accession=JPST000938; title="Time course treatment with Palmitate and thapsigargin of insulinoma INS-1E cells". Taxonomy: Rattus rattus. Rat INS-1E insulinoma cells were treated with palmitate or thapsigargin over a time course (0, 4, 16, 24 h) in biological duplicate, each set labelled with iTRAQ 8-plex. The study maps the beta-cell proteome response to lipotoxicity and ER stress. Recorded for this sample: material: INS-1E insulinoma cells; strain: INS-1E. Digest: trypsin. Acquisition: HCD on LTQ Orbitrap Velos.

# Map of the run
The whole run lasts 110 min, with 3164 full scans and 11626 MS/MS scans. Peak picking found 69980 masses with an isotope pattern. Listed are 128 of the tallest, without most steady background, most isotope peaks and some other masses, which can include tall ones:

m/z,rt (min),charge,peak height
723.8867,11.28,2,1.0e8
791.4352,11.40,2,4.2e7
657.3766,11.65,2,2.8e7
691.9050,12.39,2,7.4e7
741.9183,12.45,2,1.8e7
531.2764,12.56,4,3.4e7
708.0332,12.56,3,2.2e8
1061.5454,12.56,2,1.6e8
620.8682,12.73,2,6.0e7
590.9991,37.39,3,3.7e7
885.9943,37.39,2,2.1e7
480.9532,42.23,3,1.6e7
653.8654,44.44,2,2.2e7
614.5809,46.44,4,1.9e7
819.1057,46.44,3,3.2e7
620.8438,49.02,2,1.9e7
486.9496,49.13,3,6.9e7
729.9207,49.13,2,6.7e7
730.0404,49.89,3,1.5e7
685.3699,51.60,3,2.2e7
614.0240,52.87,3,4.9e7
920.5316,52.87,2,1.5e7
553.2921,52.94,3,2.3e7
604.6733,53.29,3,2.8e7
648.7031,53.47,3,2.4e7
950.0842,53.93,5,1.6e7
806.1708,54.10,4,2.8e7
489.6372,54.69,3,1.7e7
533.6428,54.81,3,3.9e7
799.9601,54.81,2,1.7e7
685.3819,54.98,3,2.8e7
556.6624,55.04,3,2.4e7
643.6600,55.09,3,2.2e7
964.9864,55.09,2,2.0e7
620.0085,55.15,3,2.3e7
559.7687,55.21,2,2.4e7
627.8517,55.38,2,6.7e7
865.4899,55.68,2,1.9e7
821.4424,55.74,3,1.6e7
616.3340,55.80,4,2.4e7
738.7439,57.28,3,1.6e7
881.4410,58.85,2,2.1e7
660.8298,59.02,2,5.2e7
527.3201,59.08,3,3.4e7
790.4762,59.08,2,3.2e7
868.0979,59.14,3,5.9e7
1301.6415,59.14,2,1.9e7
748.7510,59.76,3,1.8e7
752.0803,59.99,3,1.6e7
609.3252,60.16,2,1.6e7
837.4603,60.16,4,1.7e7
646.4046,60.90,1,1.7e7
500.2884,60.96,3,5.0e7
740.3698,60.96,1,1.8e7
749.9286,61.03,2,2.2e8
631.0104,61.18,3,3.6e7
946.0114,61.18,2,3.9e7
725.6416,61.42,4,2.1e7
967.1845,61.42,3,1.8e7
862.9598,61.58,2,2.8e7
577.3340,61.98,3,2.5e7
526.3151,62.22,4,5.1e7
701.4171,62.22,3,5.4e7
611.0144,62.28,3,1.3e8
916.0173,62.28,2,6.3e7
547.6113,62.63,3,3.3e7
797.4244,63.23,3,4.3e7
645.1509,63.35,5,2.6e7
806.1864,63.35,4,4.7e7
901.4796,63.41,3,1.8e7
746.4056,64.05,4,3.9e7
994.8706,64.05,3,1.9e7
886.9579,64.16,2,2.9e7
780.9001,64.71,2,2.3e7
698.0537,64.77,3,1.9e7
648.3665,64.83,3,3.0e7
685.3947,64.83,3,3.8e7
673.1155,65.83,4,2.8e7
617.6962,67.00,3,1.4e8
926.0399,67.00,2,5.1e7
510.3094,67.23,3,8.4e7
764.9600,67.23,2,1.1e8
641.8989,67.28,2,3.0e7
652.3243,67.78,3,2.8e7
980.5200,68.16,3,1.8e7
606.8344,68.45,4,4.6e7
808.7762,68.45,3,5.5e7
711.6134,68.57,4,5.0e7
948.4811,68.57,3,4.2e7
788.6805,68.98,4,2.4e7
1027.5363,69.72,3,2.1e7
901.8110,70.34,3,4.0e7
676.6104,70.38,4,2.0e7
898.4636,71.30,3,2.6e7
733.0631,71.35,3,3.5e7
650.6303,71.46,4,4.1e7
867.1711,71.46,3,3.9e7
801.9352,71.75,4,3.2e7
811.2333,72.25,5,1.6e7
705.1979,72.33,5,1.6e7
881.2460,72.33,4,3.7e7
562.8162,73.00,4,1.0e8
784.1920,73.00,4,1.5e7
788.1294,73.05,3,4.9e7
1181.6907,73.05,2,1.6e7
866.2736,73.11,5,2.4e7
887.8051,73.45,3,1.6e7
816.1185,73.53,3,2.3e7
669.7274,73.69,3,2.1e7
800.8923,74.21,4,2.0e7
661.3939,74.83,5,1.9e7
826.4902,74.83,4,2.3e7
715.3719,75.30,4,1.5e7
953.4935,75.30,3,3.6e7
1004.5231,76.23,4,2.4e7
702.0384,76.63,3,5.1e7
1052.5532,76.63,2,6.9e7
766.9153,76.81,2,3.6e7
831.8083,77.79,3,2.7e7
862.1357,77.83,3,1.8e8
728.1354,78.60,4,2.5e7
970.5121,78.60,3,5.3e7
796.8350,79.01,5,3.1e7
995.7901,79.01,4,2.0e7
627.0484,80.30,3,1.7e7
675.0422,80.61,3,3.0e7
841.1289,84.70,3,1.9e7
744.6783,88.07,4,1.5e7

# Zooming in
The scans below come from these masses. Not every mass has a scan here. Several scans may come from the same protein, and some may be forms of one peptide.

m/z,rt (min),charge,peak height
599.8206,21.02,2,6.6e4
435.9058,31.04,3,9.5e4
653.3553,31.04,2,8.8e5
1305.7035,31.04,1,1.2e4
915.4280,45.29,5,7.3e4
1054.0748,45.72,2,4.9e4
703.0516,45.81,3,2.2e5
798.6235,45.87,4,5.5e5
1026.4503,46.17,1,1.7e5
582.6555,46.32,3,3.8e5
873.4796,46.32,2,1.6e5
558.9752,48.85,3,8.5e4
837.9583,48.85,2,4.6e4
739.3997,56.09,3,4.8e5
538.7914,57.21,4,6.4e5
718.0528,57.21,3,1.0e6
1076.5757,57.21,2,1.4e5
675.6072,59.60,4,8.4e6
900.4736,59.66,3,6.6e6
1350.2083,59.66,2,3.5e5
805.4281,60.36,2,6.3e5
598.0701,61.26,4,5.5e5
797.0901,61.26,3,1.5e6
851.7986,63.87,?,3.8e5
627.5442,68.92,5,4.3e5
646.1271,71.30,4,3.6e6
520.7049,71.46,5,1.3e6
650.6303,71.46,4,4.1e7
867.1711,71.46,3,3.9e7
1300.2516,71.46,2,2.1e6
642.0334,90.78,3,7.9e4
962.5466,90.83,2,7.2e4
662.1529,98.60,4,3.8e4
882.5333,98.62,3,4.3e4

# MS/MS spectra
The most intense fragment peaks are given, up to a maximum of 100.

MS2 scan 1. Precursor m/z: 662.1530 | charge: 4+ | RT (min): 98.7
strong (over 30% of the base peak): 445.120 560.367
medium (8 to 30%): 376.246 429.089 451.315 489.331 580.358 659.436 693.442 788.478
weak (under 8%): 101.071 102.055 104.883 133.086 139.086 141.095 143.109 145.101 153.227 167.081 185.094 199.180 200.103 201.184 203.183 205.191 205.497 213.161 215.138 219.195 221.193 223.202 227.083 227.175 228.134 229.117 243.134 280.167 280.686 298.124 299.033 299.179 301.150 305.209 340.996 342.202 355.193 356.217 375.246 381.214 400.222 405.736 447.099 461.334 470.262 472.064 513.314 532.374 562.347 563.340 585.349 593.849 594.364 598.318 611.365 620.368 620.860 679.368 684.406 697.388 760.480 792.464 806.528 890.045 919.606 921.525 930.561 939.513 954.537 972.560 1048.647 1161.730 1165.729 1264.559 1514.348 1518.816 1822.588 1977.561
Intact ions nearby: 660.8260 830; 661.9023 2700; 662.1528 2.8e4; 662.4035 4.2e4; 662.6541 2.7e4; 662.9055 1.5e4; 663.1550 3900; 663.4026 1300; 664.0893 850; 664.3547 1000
Peaks accounted for: [(560.37, "b3"), (788.48, "b5"), (489.33, "b2"), (451.32, "y1"), (659.44, "b4"), (580.36, "y2"), (693.44, "y3"), (376.25, "b1"), (102.06, "immonium E"), (806.53, "y4"), (562.35, "y2-H2O"), (243.13, "int LE"), (598.32, "int PSLTAQ"), (301.15, "int TAQ"), (185.09, "int PS"), (305.21, "cleaved tag"), (461.33, "a2"), (199.18, "int LL-CO"), (200.10, "int AQ"), (400.22, "int TAQV"), (215.14, "int LT"), (229.12, "int VE"), (470.26, "int QVLE"), (356.22, "int LEL"), (532.37, "a3"), (342.20, "int VLE"), (1161.73, "y7"), (213.16, "int VL"), (1048.65, "y6"), (101.07, "immonium Q"), (167.08, "int PS-H2O"), (919.61, "y5"), (760.48, "a5"), (227.18, "int LL"), (972.56, "b7"), (228.13, "int QV")]
Ranked matches:
1. [+304.2054]-ALAVEPSLTAQVLELLLEK[+304.2054] (prob. 99%)

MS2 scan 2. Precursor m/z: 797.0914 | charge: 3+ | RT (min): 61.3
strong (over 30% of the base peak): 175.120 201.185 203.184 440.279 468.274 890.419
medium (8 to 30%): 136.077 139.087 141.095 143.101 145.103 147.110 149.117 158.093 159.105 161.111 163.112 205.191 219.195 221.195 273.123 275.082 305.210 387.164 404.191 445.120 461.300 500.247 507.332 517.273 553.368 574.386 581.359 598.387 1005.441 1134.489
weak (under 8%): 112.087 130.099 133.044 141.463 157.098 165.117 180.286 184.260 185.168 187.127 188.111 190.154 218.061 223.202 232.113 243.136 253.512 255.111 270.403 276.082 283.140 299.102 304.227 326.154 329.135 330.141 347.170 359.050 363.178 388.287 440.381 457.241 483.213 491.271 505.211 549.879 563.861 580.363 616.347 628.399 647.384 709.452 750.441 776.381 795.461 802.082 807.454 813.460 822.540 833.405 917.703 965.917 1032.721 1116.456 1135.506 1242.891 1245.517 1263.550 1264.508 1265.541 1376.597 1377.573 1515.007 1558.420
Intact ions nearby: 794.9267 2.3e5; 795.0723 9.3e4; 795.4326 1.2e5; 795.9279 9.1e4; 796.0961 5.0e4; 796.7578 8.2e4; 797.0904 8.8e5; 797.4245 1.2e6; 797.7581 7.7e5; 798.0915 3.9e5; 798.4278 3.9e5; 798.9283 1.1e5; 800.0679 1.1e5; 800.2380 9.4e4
Peaks accounted for: [(468.27, "b1"), (890.42, "y9"), (175.12, "y1"), (440.28, "a1"), (581.36, "b2"), (404.19, "y4"), (517.27, "y5"), (305.21, "cleaved tag"), (158.09, "y1-NH3"), (507.33, "b3++"), (136.08, "immonium Y"), (553.37, "a2"), (1005.44, "y10"), (387.16, "y4-NH3"), (275.08, "int GGC[+57.0215]"), (1134.49, "y11"), (273.12, "y2-NH3"), (500.25, "y5-NH3"), (1263.55, "y12"), (1245.52, "y12-H2O"), (347.17, "y3"), (133.04, "immonium C(cam)"), (628.40, "b5++"), (616.35, "y6"), (112.09, "immonium R-NH3"), (776.38, "y7"), (1116.46, "y11-H2O"), (1376.60, "y13"), (330.14, "y3-NH3"), (1135.51, "y11 iso1"), (833.41, "y8"), (243.14, "int LE"), (563.86, "b4++"), (807.45, "b9++"), (218.06, "int GC[+57.0215]"), (750.44, "b7++"), (276.08, "int GGC[+57.0215] iso1")]
Ranked matches:
1. [+304.2054]-YIK[+304.2054]LEEDGGC[+57.0215]VIGGDR (prob. 99%)

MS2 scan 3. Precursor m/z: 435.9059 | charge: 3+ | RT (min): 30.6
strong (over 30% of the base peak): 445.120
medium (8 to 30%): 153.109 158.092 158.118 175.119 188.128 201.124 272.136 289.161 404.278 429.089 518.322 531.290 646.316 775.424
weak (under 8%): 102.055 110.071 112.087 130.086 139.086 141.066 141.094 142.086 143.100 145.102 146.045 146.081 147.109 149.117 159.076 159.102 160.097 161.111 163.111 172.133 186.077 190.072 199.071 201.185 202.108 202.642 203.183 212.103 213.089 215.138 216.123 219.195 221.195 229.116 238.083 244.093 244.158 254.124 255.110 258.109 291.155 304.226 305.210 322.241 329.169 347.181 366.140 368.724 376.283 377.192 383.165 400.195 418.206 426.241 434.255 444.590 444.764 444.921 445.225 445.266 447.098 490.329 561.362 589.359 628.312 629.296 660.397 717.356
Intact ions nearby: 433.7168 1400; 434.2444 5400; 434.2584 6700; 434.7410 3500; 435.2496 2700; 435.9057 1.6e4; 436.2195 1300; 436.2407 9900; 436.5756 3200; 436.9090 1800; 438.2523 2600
Peaks accounted for: [(518.32, "b2"), (175.12, "y1"), (404.28, "b1"), (646.32, "y5"), (531.29, "y4"), (289.16, "y2"), (158.09, "y1-NH3"), (272.14, "y2-NH3"), (775.42, "b5"), (418.21, "y3"), (305.21, "cleaved tag"), (589.36, "b3"), (717.36, "y6"), (102.06, "immonium E"), (376.28, "a1"), (490.33, "a2"), (660.40, "b4"), (400.20, "y3-H2O"), (112.09, "immonium R-NH3"), (561.36, "a3"), (258.11, "int AAD"), (628.31, "y5-H2O"), (629.30, "y5-NH3")]
Ranked matches:
1. [+304.2054]-VNAADIENR (prob. 99%)

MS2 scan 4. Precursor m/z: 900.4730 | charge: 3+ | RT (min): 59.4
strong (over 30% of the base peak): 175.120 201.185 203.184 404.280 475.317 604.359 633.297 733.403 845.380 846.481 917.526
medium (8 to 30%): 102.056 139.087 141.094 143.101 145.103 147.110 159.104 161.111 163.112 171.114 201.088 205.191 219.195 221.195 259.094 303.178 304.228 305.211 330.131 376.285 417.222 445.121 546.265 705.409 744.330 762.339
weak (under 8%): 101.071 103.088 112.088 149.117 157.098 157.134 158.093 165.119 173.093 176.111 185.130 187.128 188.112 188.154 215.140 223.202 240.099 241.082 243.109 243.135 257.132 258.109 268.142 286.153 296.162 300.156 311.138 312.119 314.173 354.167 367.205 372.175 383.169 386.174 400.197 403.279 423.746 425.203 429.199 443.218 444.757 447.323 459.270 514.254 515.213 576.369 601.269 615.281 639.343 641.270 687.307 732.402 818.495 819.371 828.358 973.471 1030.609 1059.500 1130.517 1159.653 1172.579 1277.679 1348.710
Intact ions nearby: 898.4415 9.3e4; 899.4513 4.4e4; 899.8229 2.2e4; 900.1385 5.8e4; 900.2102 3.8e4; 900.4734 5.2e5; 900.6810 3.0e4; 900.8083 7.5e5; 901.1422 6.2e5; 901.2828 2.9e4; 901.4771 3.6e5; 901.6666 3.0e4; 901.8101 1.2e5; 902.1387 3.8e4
Peaks accounted for: [(404.28, "b1"), (733.40, "b4"), (917.53, "b6"), (633.30, "y5"), (845.38, "y7-CH4SO"), (604.36, "b3"), (846.48, "b5"), (475.32, "b2"), (175.12, "y1"), (376.29, "a1"), (305.21, "cleaved tag"), (417.22, "y3"), (762.34, "y6"), (201.09, "int AE"), (330.13, "int AEE"), (259.09, "int EE"), (705.41, "a4"), (102.06, "immonium E"), (744.33, "y6-H2O"), (546.27, "y4"), (303.18, "y2"), (185.13, "int LA"), (243.14, "int EL"), (443.22, "int AEEL"), (1030.61, "b7"), (400.20, "y3-NH3"), (240.10, "int EQ-H2O"), (818.50, "a5"), (354.17, "int EEL-H2O"), (157.13, "int LA-CO"), (576.37, "a3"), (286.15, "y2-NH3"), (101.07, "immonium Q"), (314.17, "int ELA"), (241.08, "int EE-H2O"), (1159.65, "b8"), (158.09, "y1-NH3"), (312.12, "int AEE-H2O"), (173.09, "int AE-CO"), (258.11, "int EQ"), (1348.71, "y9-CH4SO"), (615.28, "y5-H2O"), (112.09, "immonium R-NH3"), (296.16, "int ELA-H2O"), (447.32, "a2"), (243.11, "int NQ"), (1277.68, "y8-CH4SO"), (215.14, "int EL-CO"), (372.18, "int EEL")]
Ranked matches:
1. [+304.2054]-VAEELALEQAK[+304.2054]M[+15.9949]ESENQR (prob. 99%)

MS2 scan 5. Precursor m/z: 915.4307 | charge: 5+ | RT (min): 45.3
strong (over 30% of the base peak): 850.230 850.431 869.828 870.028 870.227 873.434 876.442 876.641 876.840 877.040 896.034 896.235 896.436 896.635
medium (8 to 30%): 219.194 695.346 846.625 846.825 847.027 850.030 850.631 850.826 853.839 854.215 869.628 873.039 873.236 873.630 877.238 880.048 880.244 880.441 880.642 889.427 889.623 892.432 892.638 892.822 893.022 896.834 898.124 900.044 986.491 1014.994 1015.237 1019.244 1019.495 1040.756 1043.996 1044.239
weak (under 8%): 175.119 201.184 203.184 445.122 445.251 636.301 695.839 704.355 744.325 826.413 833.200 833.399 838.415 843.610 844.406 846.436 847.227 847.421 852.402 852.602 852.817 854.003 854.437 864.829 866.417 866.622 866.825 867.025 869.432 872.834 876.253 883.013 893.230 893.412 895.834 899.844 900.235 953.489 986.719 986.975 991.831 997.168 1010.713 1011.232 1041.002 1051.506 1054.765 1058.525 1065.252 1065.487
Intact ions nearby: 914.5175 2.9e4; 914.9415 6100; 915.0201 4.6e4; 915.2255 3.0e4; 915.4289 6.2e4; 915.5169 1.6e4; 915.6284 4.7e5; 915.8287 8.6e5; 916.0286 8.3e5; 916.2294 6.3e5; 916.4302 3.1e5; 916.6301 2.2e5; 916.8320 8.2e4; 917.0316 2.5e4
Peaks accounted for: no ion series assigned
Ranked matches: no reliable match

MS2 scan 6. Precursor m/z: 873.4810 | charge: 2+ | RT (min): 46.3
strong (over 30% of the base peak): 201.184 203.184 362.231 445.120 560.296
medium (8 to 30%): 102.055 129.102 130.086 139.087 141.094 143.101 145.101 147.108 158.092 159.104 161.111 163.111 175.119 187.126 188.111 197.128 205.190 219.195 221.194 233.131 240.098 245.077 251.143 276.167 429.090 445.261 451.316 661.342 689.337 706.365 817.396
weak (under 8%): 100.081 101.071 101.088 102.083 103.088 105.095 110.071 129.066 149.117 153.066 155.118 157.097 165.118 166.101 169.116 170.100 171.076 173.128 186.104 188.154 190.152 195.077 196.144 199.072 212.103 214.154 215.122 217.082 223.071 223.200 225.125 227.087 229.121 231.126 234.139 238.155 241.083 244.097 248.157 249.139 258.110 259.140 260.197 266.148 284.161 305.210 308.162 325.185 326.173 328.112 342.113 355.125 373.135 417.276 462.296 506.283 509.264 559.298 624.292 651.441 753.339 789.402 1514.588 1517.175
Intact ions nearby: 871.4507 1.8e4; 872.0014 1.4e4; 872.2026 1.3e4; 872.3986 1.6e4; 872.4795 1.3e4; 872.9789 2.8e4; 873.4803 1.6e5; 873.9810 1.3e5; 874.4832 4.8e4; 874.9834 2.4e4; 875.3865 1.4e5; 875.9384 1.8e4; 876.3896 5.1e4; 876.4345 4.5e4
Peaks accounted for: [(560.30, "b3-CH4SO"), (362.23, "b1"), (445.26, "b2-CH4SO"), (689.34, "b4-CH4SO"), (817.40, "b5-CH4SO"), (451.32, "y1"), (102.06, "immonium E"), (101.07, "immonium Q"), (624.29, "b3"), (305.21, "cleaved tag"), (509.26, "b2"), (753.34, "b4"), (651.44, "y3")]
Ranked matches:
1. [+304.2054]-GM[+15.9949]DEQLTSLK[+304.2054] (prob. 90%)

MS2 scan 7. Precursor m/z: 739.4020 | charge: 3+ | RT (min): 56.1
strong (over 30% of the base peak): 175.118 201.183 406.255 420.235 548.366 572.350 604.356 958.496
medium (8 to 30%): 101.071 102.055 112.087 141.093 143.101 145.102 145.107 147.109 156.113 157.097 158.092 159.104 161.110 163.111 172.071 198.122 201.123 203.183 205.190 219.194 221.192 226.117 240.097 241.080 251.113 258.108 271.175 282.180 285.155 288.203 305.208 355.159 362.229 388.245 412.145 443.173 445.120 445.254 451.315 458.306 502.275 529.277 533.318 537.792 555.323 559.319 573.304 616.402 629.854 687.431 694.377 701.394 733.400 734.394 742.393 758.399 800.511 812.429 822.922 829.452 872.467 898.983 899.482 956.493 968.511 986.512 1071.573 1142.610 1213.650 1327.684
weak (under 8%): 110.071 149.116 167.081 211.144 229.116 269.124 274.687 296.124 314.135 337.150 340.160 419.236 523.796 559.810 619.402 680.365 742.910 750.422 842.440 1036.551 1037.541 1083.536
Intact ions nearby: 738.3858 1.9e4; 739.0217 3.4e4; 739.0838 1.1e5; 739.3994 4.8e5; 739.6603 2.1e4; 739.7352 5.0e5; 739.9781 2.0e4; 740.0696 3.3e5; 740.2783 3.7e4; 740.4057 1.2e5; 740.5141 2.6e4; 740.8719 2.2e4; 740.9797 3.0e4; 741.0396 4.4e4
Peaks accounted for: [(420.24, "b1"), (175.12, "y1"), (572.35, "y5"), (604.36, "b3"), (958.50, "y8"), (533.32, "b2"), (829.45, "y7"), (1071.57, "y9"), (899.48, "y16++ iso1"), (694.38, "b10++"), (158.09, "y1-NH3"), (573.30, "b8++"), (271.18, "y2-NH3"), (898.98, "y16++"), (1142.61, "y10"), (629.85, "b9++"), (733.40, "b4"), (102.06, "immonium E"), (701.39, "y6"), (285.16, "int NGL"), (112.09, "immonium R-NH3"), (758.40, "b11++"), (537.79, "b7++"), (1213.65, "y11"), (812.43, "y7-NH3"), (258.11, "int EQ"), (822.92, "b12++"), (555.32, "y5-NH3"), (458.31, "y4"), (240.10, "int EQ-H2O"), (288.20, "y2"), (956.49, "b15-NH3++"), (872.47, "b5-NH3"), (502.28, "b6++"), (305.21, "cleaved tag"), (742.39, "y13++"), (1327.68, "y12"), (986.51, "b6-NH3"), (445.25, "b5++"), (172.07, "int NG"), (101.07, "immonium Q"), (734.39, "b4 iso1"), (529.28, "b7-NH3++"), (842.44, "y15++")]
Ranked matches:
1. [+304.2054]-DLAERNAALEQENGLLR (prob. 99%)

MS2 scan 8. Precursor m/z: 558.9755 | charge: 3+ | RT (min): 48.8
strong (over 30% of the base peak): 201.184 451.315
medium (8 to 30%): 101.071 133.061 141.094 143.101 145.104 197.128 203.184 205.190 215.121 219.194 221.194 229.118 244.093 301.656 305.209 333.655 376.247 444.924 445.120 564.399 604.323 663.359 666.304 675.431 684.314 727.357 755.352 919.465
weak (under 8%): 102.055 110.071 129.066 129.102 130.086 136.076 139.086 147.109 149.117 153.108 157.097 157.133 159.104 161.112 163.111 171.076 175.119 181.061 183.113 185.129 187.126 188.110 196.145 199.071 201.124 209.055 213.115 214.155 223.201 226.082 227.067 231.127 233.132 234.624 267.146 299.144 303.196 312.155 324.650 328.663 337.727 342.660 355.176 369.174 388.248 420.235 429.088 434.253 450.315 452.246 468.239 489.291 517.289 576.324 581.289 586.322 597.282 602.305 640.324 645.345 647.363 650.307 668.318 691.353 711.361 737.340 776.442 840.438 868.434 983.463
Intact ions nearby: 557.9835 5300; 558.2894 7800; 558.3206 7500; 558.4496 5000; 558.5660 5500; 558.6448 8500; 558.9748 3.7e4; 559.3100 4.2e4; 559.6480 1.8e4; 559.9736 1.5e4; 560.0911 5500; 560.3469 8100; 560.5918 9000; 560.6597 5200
Peaks accounted for: [(451.32, "y1"), (755.35, "b4"), (564.40, "y2"), (727.36, "a4"), (101.07, "immonium Q"), (666.30, "b3-H2O"), (305.21, "cleaved tag"), (675.43, "y3-NH3"), (684.31, "b3"), (597.28, "b2"), (983.46, "b6"), (468.24, "b1"), (102.06, "immonium E"), (737.34, "b4-H2O"), (868.43, "b5"), (840.44, "a5")]
Ranked matches:
1. [+304.2054]-M[+31.9898]ESALDQLK[+304.2054] (prob. 90%)

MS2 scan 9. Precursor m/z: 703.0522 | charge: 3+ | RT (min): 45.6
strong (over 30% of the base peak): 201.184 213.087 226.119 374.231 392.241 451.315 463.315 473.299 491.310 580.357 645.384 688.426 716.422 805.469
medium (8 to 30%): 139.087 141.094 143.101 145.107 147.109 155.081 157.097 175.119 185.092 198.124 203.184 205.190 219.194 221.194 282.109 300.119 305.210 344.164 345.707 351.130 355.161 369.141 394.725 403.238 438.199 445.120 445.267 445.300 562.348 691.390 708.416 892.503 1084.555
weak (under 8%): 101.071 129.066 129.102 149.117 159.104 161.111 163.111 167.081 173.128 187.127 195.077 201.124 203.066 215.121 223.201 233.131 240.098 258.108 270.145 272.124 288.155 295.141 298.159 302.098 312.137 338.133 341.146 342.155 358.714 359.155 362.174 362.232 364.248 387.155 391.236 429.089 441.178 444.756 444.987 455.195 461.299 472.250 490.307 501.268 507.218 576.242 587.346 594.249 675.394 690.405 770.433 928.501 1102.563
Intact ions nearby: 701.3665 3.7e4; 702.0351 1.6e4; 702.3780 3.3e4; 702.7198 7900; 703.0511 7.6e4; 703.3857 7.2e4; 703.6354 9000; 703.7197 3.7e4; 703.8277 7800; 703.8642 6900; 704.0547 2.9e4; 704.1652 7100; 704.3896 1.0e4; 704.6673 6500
Peaks accounted for: [(491.31, "b2"), (716.42, "b5"), (392.24, "b1"), (473.30, "b2-H2O"), (213.09, "int PD"), (451.32, "y1"), (226.12, "int PQ"), (645.38, "b4"), (463.32, "a2"), (688.43, "a5"), (580.36, "y2"), (805.47, "y4"), (282.11, "int PDS-H2O"), (300.12, "int PDS"), (691.39, "y3-NH3"), (403.24, "y4++"), (185.09, "int SP"), (305.21, "cleaved tag"), (1084.56, "b9-H2O"), (345.71, "y3-H2O++"), (355.16, "int PQE"), (198.12, "int PQ-CO"), (708.42, "y3"), (562.35, "y2-H2O"), (438.20, "int PGAPD"), (892.50, "y5"), (394.73, "y4-NH3++"), (157.10, "int SP-CO"), (155.08, "int PG"), (201.12, "int SL"), (928.50, "b7"), (101.07, "immonium Q"), (167.08, "int SP-H2O"), (173.13, "int SL-CO"), (1102.56, "b9"), (341.15, "int GAPD"), (690.41, "y3-H2O"), (387.16, "int PDSS"), (364.25, "a1"), (270.15, "int SSL-H2O"), (288.16, "int SSL"), (258.11, "int QE"), (203.07, "int DS"), (240.10, "int QE-H2O"), (129.07, "int GA")]
Ranked matches:
1. [+304.2054]-SVPGAPDSSLSPQEK[+304.2054] (prob. 99%)

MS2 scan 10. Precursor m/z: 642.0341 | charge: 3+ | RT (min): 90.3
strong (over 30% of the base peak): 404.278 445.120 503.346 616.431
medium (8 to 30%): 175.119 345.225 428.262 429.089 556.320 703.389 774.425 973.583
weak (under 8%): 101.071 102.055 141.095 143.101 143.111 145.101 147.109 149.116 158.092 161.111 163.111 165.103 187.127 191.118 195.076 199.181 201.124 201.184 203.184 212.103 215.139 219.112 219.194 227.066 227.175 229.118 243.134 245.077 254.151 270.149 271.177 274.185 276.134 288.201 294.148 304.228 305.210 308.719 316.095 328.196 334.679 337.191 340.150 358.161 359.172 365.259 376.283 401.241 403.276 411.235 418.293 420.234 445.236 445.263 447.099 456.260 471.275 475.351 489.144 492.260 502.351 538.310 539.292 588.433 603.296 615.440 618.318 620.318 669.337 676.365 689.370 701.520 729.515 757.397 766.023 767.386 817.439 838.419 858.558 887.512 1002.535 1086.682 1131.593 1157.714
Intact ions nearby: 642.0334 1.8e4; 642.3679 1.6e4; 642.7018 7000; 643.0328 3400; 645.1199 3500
Peaks accounted for: [(404.28, "b1"), (503.35, "b2"), (616.43, "b3"), (703.39, "y6-CH4SO"), (774.43, "y7-CH4SO"), (175.12, "y1"), (973.58, "b6"), (556.32, "y5-CH4SO"), (345.23, "y3"), (428.26, "y4-CH4SO"), (305.21, "cleaved tag"), (729.52, "b4"), (376.28, "a1"), (887.51, "y8-CH4SO"), (358.16, "int LED"), (1002.54, "y9-CH4SO"), (102.06, "immonium E"), (158.09, "y1-NH3"), (588.43, "a3"), (201.12, "int DL-CO"), (475.35, "a2"), (245.08, "int ED"), (276.13, "int FQ"), (243.13, "int LE"), (620.32, "y5"), (227.07, "int ED-H2O"), (767.39, "y6"), (199.18, "int LL-CO"), (492.26, "y4"), (191.12, "int AF-CO"), (229.12, "int DL"), (227.18, "int LL"), (288.20, "y2"), (858.56, "b5"), (328.20, "y3-NH3"), (215.14, "int LE-CO"), (340.15, "int LED-H2O"), (838.42, "y7"), (1157.71, "b8"), (101.07, "immonium Q"), (1086.68, "b7"), (271.18, "y2-NH3"), (219.11, "int AF"), (701.52, "a4"), (603.30, "y5-NH3")]
Ranked matches:
1. [+304.2054]-VVLLEDLAFQM[+15.9949]GLR (prob. 99%)

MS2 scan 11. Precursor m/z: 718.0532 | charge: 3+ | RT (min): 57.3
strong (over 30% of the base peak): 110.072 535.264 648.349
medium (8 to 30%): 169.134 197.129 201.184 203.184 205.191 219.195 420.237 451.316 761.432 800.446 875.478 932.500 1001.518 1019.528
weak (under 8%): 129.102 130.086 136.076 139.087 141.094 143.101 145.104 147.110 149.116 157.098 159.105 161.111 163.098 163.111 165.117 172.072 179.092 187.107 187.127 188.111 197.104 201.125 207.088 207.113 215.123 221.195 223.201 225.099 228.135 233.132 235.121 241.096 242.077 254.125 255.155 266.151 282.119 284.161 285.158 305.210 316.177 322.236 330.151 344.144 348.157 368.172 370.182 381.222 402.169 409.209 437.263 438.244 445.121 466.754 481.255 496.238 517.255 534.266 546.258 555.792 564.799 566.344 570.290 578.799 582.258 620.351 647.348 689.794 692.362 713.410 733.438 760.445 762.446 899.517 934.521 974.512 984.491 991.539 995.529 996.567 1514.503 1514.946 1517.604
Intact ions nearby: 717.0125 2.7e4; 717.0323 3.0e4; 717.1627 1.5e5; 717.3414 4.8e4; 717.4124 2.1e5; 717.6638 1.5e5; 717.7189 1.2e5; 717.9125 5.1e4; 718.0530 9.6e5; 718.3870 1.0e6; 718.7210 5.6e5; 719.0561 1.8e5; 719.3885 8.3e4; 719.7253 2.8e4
Peaks accounted for: [(110.07, "immonium H"), (535.26, "b2"), (648.35, "b3"), (169.13, "int PV-CO"), (420.24, "b1"), (451.32, "y1"), (761.43, "b4"), (1001.52, "b7-H2O"), (800.45, "y4"), (875.48, "b5"), (197.13, "int PV"), (932.50, "b6"), (1019.53, "b7"), (566.34, "y2"), (620.35, "a3"), (284.16, "int PVS"), (991.54, "a7"), (305.21, "cleaved tag"), (197.10, "int SH-CO"), (996.57, "y6"), (235.12, "int HP"), (762.45, "b4 iso1"), (266.15, "int PVS-H2O"), (733.44, "a4"), (713.41, "y3"), (899.52, "y5"), (172.07, "int NG"), (517.26, "b2-H2O"), (225.10, "int SH"), (228.14, "int LN"), (546.26, "int PVSFD"), (207.09, "int SH-H2O"), (570.29, "b8-NH3++"), (282.12, "int GSH"), (578.80, "b8++"), (187.11, "int VS"), (285.16, "int LNG")]
Ranked matches:
1. [+304.2054]-DDILNGSHPVSFDK[+304.2054] (prob. 99%)

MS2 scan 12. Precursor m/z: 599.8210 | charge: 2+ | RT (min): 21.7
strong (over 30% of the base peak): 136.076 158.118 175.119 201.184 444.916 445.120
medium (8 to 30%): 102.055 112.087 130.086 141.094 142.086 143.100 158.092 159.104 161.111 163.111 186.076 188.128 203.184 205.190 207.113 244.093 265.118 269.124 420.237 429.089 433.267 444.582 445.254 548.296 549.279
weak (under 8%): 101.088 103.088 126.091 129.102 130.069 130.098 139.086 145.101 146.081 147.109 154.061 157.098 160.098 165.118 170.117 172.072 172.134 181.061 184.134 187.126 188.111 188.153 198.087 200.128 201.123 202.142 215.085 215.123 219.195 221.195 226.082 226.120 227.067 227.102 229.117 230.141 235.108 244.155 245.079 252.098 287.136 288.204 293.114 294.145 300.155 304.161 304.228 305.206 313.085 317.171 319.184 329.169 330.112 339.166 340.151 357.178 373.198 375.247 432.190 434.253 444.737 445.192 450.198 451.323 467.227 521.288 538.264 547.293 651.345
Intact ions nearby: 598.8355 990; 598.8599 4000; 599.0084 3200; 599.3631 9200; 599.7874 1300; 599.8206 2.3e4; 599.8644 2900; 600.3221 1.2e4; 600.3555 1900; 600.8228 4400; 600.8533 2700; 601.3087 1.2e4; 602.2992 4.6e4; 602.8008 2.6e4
Peaks accounted for: [(136.08, "immonium Y"), (175.12, "y1"), (548.30, "b2"), (158.09, "y1-NH3"), (102.06, "immonium E"), (112.09, "immonium R-NH3"), (433.27, "b1"), (287.14, "y2-NH3"), (651.35, "y5"), (538.26, "y4"), (450.20, "y3-NH3"), (304.16, "y2"), (467.23, "y3"), (300.16, "int DLA"), (305.21, "cleaved tag"), (317.17, "y5-H2O++")]
Ranked matches:
1. [+304.2054]-QDLAYER (prob. 99%)

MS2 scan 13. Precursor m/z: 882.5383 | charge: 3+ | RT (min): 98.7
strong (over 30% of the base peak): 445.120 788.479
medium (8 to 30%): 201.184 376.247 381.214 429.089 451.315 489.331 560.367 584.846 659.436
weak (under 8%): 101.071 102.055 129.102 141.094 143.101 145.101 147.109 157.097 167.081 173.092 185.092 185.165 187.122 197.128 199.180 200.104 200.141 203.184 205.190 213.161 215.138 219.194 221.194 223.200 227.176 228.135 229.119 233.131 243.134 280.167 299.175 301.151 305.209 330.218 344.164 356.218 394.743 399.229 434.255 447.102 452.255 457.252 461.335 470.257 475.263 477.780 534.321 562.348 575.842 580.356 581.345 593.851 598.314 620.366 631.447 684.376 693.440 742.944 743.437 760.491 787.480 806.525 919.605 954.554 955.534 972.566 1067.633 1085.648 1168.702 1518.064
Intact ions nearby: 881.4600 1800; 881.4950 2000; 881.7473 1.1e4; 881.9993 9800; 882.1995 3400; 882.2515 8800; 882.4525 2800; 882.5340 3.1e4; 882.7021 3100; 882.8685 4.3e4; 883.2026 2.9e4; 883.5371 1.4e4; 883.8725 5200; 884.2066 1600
Same neutral mass as scan 1, in a different charge state and at about the same time. The peaks in common include that scan's b4, b5, b7, y1, y2, y3, y4 and y5.
Peaks accounted for: [(788.48, "b5"), (560.37, "b3"), (659.44, "b4"), (451.32, "y1"), (376.25, "b1"), (489.33, "b2"), (580.36, "y2"), (972.57, "b7"), (954.55, "b7-H2O"), (693.44, "y3"), (1085.65, "b8"), (301.15, "int TAQ"), (562.35, "y2-H2O"), (598.31, "int PSLTAQ"), (305.21, "cleaved tag"), (461.34, "a2"), (1067.63, "b8-H2O"), (760.49, "a5"), (356.22, "int LEL"), (101.07, "immonium Q"), (470.26, "int QVLE"), (806.53, "y4"), (631.45, "a4"), (919.61, "y5"), (102.06, "immonium E")]
Ranked matches:
1. [+304.2054]-ALAVEPSLTAQVLELLLEK[+304.2054] (prob. 99%)

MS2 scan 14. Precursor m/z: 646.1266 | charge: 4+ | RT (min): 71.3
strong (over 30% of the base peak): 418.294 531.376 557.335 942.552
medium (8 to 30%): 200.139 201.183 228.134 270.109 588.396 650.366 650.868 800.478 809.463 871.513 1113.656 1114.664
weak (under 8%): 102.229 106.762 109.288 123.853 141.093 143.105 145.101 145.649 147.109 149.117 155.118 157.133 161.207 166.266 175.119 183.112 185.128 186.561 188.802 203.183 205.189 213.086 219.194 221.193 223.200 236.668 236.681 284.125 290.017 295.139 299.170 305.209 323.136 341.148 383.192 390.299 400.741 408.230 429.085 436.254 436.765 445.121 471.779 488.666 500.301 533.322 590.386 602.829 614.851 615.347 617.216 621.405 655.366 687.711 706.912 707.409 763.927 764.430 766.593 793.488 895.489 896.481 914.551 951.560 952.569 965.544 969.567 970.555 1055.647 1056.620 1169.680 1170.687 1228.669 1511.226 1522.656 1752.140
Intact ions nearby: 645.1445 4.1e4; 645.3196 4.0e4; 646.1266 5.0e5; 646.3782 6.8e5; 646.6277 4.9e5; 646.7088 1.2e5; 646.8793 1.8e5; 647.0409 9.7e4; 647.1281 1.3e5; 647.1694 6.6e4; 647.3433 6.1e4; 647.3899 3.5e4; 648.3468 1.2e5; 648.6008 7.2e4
Peaks accounted for: [(557.34, "y8++"), (418.29, "b1"), (942.55, "b7"), (531.38, "b2"), (800.48, "b5"), (871.51, "b6"), (588.40, "b3"), (200.14, "int IN-CO"), (1114.66, "y8 iso1"), (650.87, "y10++ iso1"), (228.13, "int IN"), (1113.66, "y8"), (270.11, "int GPD"), (650.37, "y10++"), (175.12, "y1"), (305.21, "cleaved tag"), (383.19, "int LGPD"), (213.09, "int PD"), (323.14, "int PD[-18.0106]GA"), (284.13, "int PDA"), (615.35, "y9++ iso1"), (707.41, "y11++ iso1"), (614.85, "y9++"), (390.30, "a1"), (341.15, "int GPDA"), (1228.67, "y9"), (706.91, "y11++"), (185.13, "int AI"), (1170.69, "b9 iso1"), (157.13, "int AI-CO"), (763.93, "y12++"), (1055.65, "b8"), (1169.68, "b9"), (914.55, "a7"), (299.17, "int AIN"), (500.30, "y7-NH3++"), (590.39, "y2-NH3")]
Ranked matches:
1. [+304.2054]-LLGPDAAINLADPD[-18.0106]GALAK[+304.2054]R (prob. 80%)

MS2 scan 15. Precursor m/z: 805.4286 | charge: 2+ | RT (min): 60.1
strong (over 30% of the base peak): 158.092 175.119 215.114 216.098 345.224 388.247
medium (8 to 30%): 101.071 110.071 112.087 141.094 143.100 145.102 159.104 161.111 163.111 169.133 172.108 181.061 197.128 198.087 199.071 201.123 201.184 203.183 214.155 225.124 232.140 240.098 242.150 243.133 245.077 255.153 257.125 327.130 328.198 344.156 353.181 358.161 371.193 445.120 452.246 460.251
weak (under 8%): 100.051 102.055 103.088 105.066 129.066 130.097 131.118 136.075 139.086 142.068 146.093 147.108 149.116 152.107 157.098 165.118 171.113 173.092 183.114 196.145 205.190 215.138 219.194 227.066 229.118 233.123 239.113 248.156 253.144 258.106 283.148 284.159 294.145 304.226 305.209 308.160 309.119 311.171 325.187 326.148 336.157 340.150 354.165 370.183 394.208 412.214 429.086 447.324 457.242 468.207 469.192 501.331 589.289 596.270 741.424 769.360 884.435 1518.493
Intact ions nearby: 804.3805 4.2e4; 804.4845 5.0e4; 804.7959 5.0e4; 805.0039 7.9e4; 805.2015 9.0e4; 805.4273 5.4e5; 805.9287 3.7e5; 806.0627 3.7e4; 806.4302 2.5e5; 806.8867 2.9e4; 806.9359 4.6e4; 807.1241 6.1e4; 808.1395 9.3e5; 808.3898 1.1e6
Peaks accounted for: [(345.22, "y3"), (175.12, "y1"), (158.09, "y1-NH3"), (215.11, "y2-NH3"), (101.07, "immonium Q"), (232.14, "y2"), (112.09, "immonium R-NH3"), (460.25, "y4"), (452.25, "b1"), (344.16, "int SQQ"), (358.16, "int LED"), (328.20, "y3-NH3"), (371.19, "int QLE"), (353.18, "int QLE-H2O"), (305.21, "cleaved tag"), (102.06, "immonium E"), (340.15, "int LED-H2O"), (457.24, "int ISQQ"), (501.33, "b2-CH4SO"), (589.29, "y5"), (326.15, "int SQQ-H2O")]
Ranked matches:
1. [+304.2054]-M[+15.9949]ISQQLEDLGR (prob. 99%)

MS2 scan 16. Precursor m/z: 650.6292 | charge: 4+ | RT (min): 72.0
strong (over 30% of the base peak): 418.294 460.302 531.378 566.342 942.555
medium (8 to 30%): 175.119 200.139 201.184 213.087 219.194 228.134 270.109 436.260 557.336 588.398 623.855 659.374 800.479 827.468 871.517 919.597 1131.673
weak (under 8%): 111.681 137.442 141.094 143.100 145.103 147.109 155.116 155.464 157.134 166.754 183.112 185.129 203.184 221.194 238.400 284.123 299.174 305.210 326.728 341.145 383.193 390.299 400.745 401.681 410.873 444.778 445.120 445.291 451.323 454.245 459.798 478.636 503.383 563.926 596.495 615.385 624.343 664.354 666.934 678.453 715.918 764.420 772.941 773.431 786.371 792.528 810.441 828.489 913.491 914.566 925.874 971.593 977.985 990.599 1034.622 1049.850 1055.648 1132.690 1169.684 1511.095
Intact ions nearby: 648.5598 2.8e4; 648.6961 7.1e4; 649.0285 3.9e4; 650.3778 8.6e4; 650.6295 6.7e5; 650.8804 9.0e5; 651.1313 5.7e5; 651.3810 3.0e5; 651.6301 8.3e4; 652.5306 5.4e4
Peaks accounted for: [(566.34, "y8++"), (460.30, "y6++"), (942.56, "b7"), (418.29, "b1"), (531.38, "b2"), (871.52, "b6"), (800.48, "b5"), (588.40, "b3"), (228.13, "int IN"), (557.34, "y8-H2O++"), (659.37, "y10++"), (270.11, "int GPD"), (200.14, "int IN-CO"), (919.60, "y6"), (1131.67, "y8"), (175.12, "y1"), (213.09, "int PD"), (623.86, "y9++"), (341.15, "int GPDA"), (383.19, "int LGPD"), (1132.69, "y8 iso1"), (773.43, "y12++ iso1"), (305.21, "cleaved tag"), (772.94, "y12++"), (284.12, "int PDA"), (678.45, "y3"), (1055.65, "b8"), (1169.68, "b9"), (1034.62, "y7"), (715.92, "y11++"), (299.17, "int AIN"), (503.38, "a2"), (390.30, "a1"), (764.42, "y12-NH3++"), (914.57, "a7"), (157.13, "int AI-CO"), (185.13, "int AI")]
Ranked matches:
1. [+304.2054]-LLGPDAAINLADPDGALAK[+304.2054]R (prob. 99%)

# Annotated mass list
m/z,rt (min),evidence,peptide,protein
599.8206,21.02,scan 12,[+304.2054]-QDLAYER,Eif3l
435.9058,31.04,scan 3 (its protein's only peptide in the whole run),[+304.2054]-VNAADIENR,Ptpn6 (rests on one peptide)
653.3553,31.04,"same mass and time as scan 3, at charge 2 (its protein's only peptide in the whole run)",[+304.2054]-VNAADIENR,Ptpn6 (rests on one peptide)
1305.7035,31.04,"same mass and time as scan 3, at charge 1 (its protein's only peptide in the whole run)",[+304.2054]-VNAADIENR,Ptpn6 (rests on one peptide)
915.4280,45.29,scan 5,not assigned,-
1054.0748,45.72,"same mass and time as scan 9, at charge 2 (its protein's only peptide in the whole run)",[+304.2054]-SVPGAPDSSLSPQEK[+304.2054],Tyw1 (rests on one peptide)
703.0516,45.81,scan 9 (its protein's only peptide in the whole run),[+304.2054]-SVPGAPDSSLSPQEK[+304.2054],Tyw1 (rests on one peptide)
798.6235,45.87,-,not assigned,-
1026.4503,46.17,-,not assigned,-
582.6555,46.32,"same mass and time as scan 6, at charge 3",[+304.2054]-GM[+15.9949]DEQLTSLK[+304.2054],Utrn
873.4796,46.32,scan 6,[+304.2054]-GM[+15.9949]DEQLTSLK[+304.2054],Utrn
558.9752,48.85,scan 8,[+304.2054]-M[+31.9898]ESALDQLK[+304.2054],Taldo1
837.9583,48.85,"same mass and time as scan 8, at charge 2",[+304.2054]-M[+31.9898]ESALDQLK[+304.2054],Taldo1
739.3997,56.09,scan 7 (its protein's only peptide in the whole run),[+304.2054]-DLAERNAALEQENGLLR,Tsc22d4 (rests on one peptide)
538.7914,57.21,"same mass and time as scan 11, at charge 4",[+304.2054]-DDILNGSHPVSFDK[+304.2054],Tln1
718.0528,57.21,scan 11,[+304.2054]-DDILNGSHPVSFDK[+304.2054],Tln1
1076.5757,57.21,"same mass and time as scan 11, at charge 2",[+304.2054]-DDILNGSHPVSFDK[+304.2054],Tln1
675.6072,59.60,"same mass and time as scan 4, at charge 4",[+304.2054]-VAEELALEQAK[+304.2054]M[+15.9949]ESENQR,Chchd3
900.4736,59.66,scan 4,[+304.2054]-VAEELALEQAK[+304.2054]M[+15.9949]ESENQR,Chchd3
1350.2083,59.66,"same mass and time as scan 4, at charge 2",[+304.2054]-VAEELALEQAK[+304.2054]M[+15.9949]ESENQR,Chchd3
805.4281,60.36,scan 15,[+304.2054]-M[+15.9949]ISQQLEDLGR,Utrn
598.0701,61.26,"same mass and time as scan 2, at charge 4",[+304.2054]-YIK[+304.2054]LEEDGGC[+57.0215]VIGGDR,Vcpip1
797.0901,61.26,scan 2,[+304.2054]-YIK[+304.2054]LEEDGGC[+57.0215]VIGGDR,Vcpip1
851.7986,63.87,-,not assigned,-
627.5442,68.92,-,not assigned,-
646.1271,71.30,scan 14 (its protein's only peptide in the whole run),[+304.2054]-LLGPDAAINLADPD[-18.0106]GALAK[+304.2054]R (uncertain),"Dctn2, if the peptide is right (rests on one peptide)"
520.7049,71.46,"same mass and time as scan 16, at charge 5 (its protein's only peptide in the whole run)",[+304.2054]-LLGPDAAINLADPDGALAK[+304.2054]R,Dctn2 (rests on one peptide)
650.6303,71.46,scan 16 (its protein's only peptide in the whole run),[+304.2054]-LLGPDAAINLADPDGALAK[+304.2054]R,Dctn2 (rests on one peptide)
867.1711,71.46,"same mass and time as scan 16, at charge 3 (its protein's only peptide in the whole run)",[+304.2054]-LLGPDAAINLADPDGALAK[+304.2054]R,Dctn2 (rests on one peptide)
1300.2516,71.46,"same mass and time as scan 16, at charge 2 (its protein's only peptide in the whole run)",[+304.2054]-LLGPDAAINLADPDGALAK[+304.2054]R,Dctn2 (rests on one peptide)
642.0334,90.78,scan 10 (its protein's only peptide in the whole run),[+304.2054]-VVLLEDLAFQM[+15.9949]GLR,Ddrgk1 (rests on one peptide)
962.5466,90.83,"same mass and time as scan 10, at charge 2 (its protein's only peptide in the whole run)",[+304.2054]-VVLLEDLAFQM[+15.9949]GLR,Ddrgk1 (rests on one peptide)
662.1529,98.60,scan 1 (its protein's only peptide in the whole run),[+304.2054]-ALAVEPSLTAQVLELLLEK[+304.2054],Mroh1 (rests on one peptide)
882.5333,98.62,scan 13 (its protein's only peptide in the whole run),[+304.2054]-ALAVEPSLTAQVLELLLEK[+304.2054],Mroh1 (rests on one peptide)

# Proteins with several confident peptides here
- Scans 6 and 15: 2 peptides of Utrophin (Utrn, G3V7L1, Rattus norvegicus). These scans cover residues 782-792 and 1513-1522 of its 3419 residues.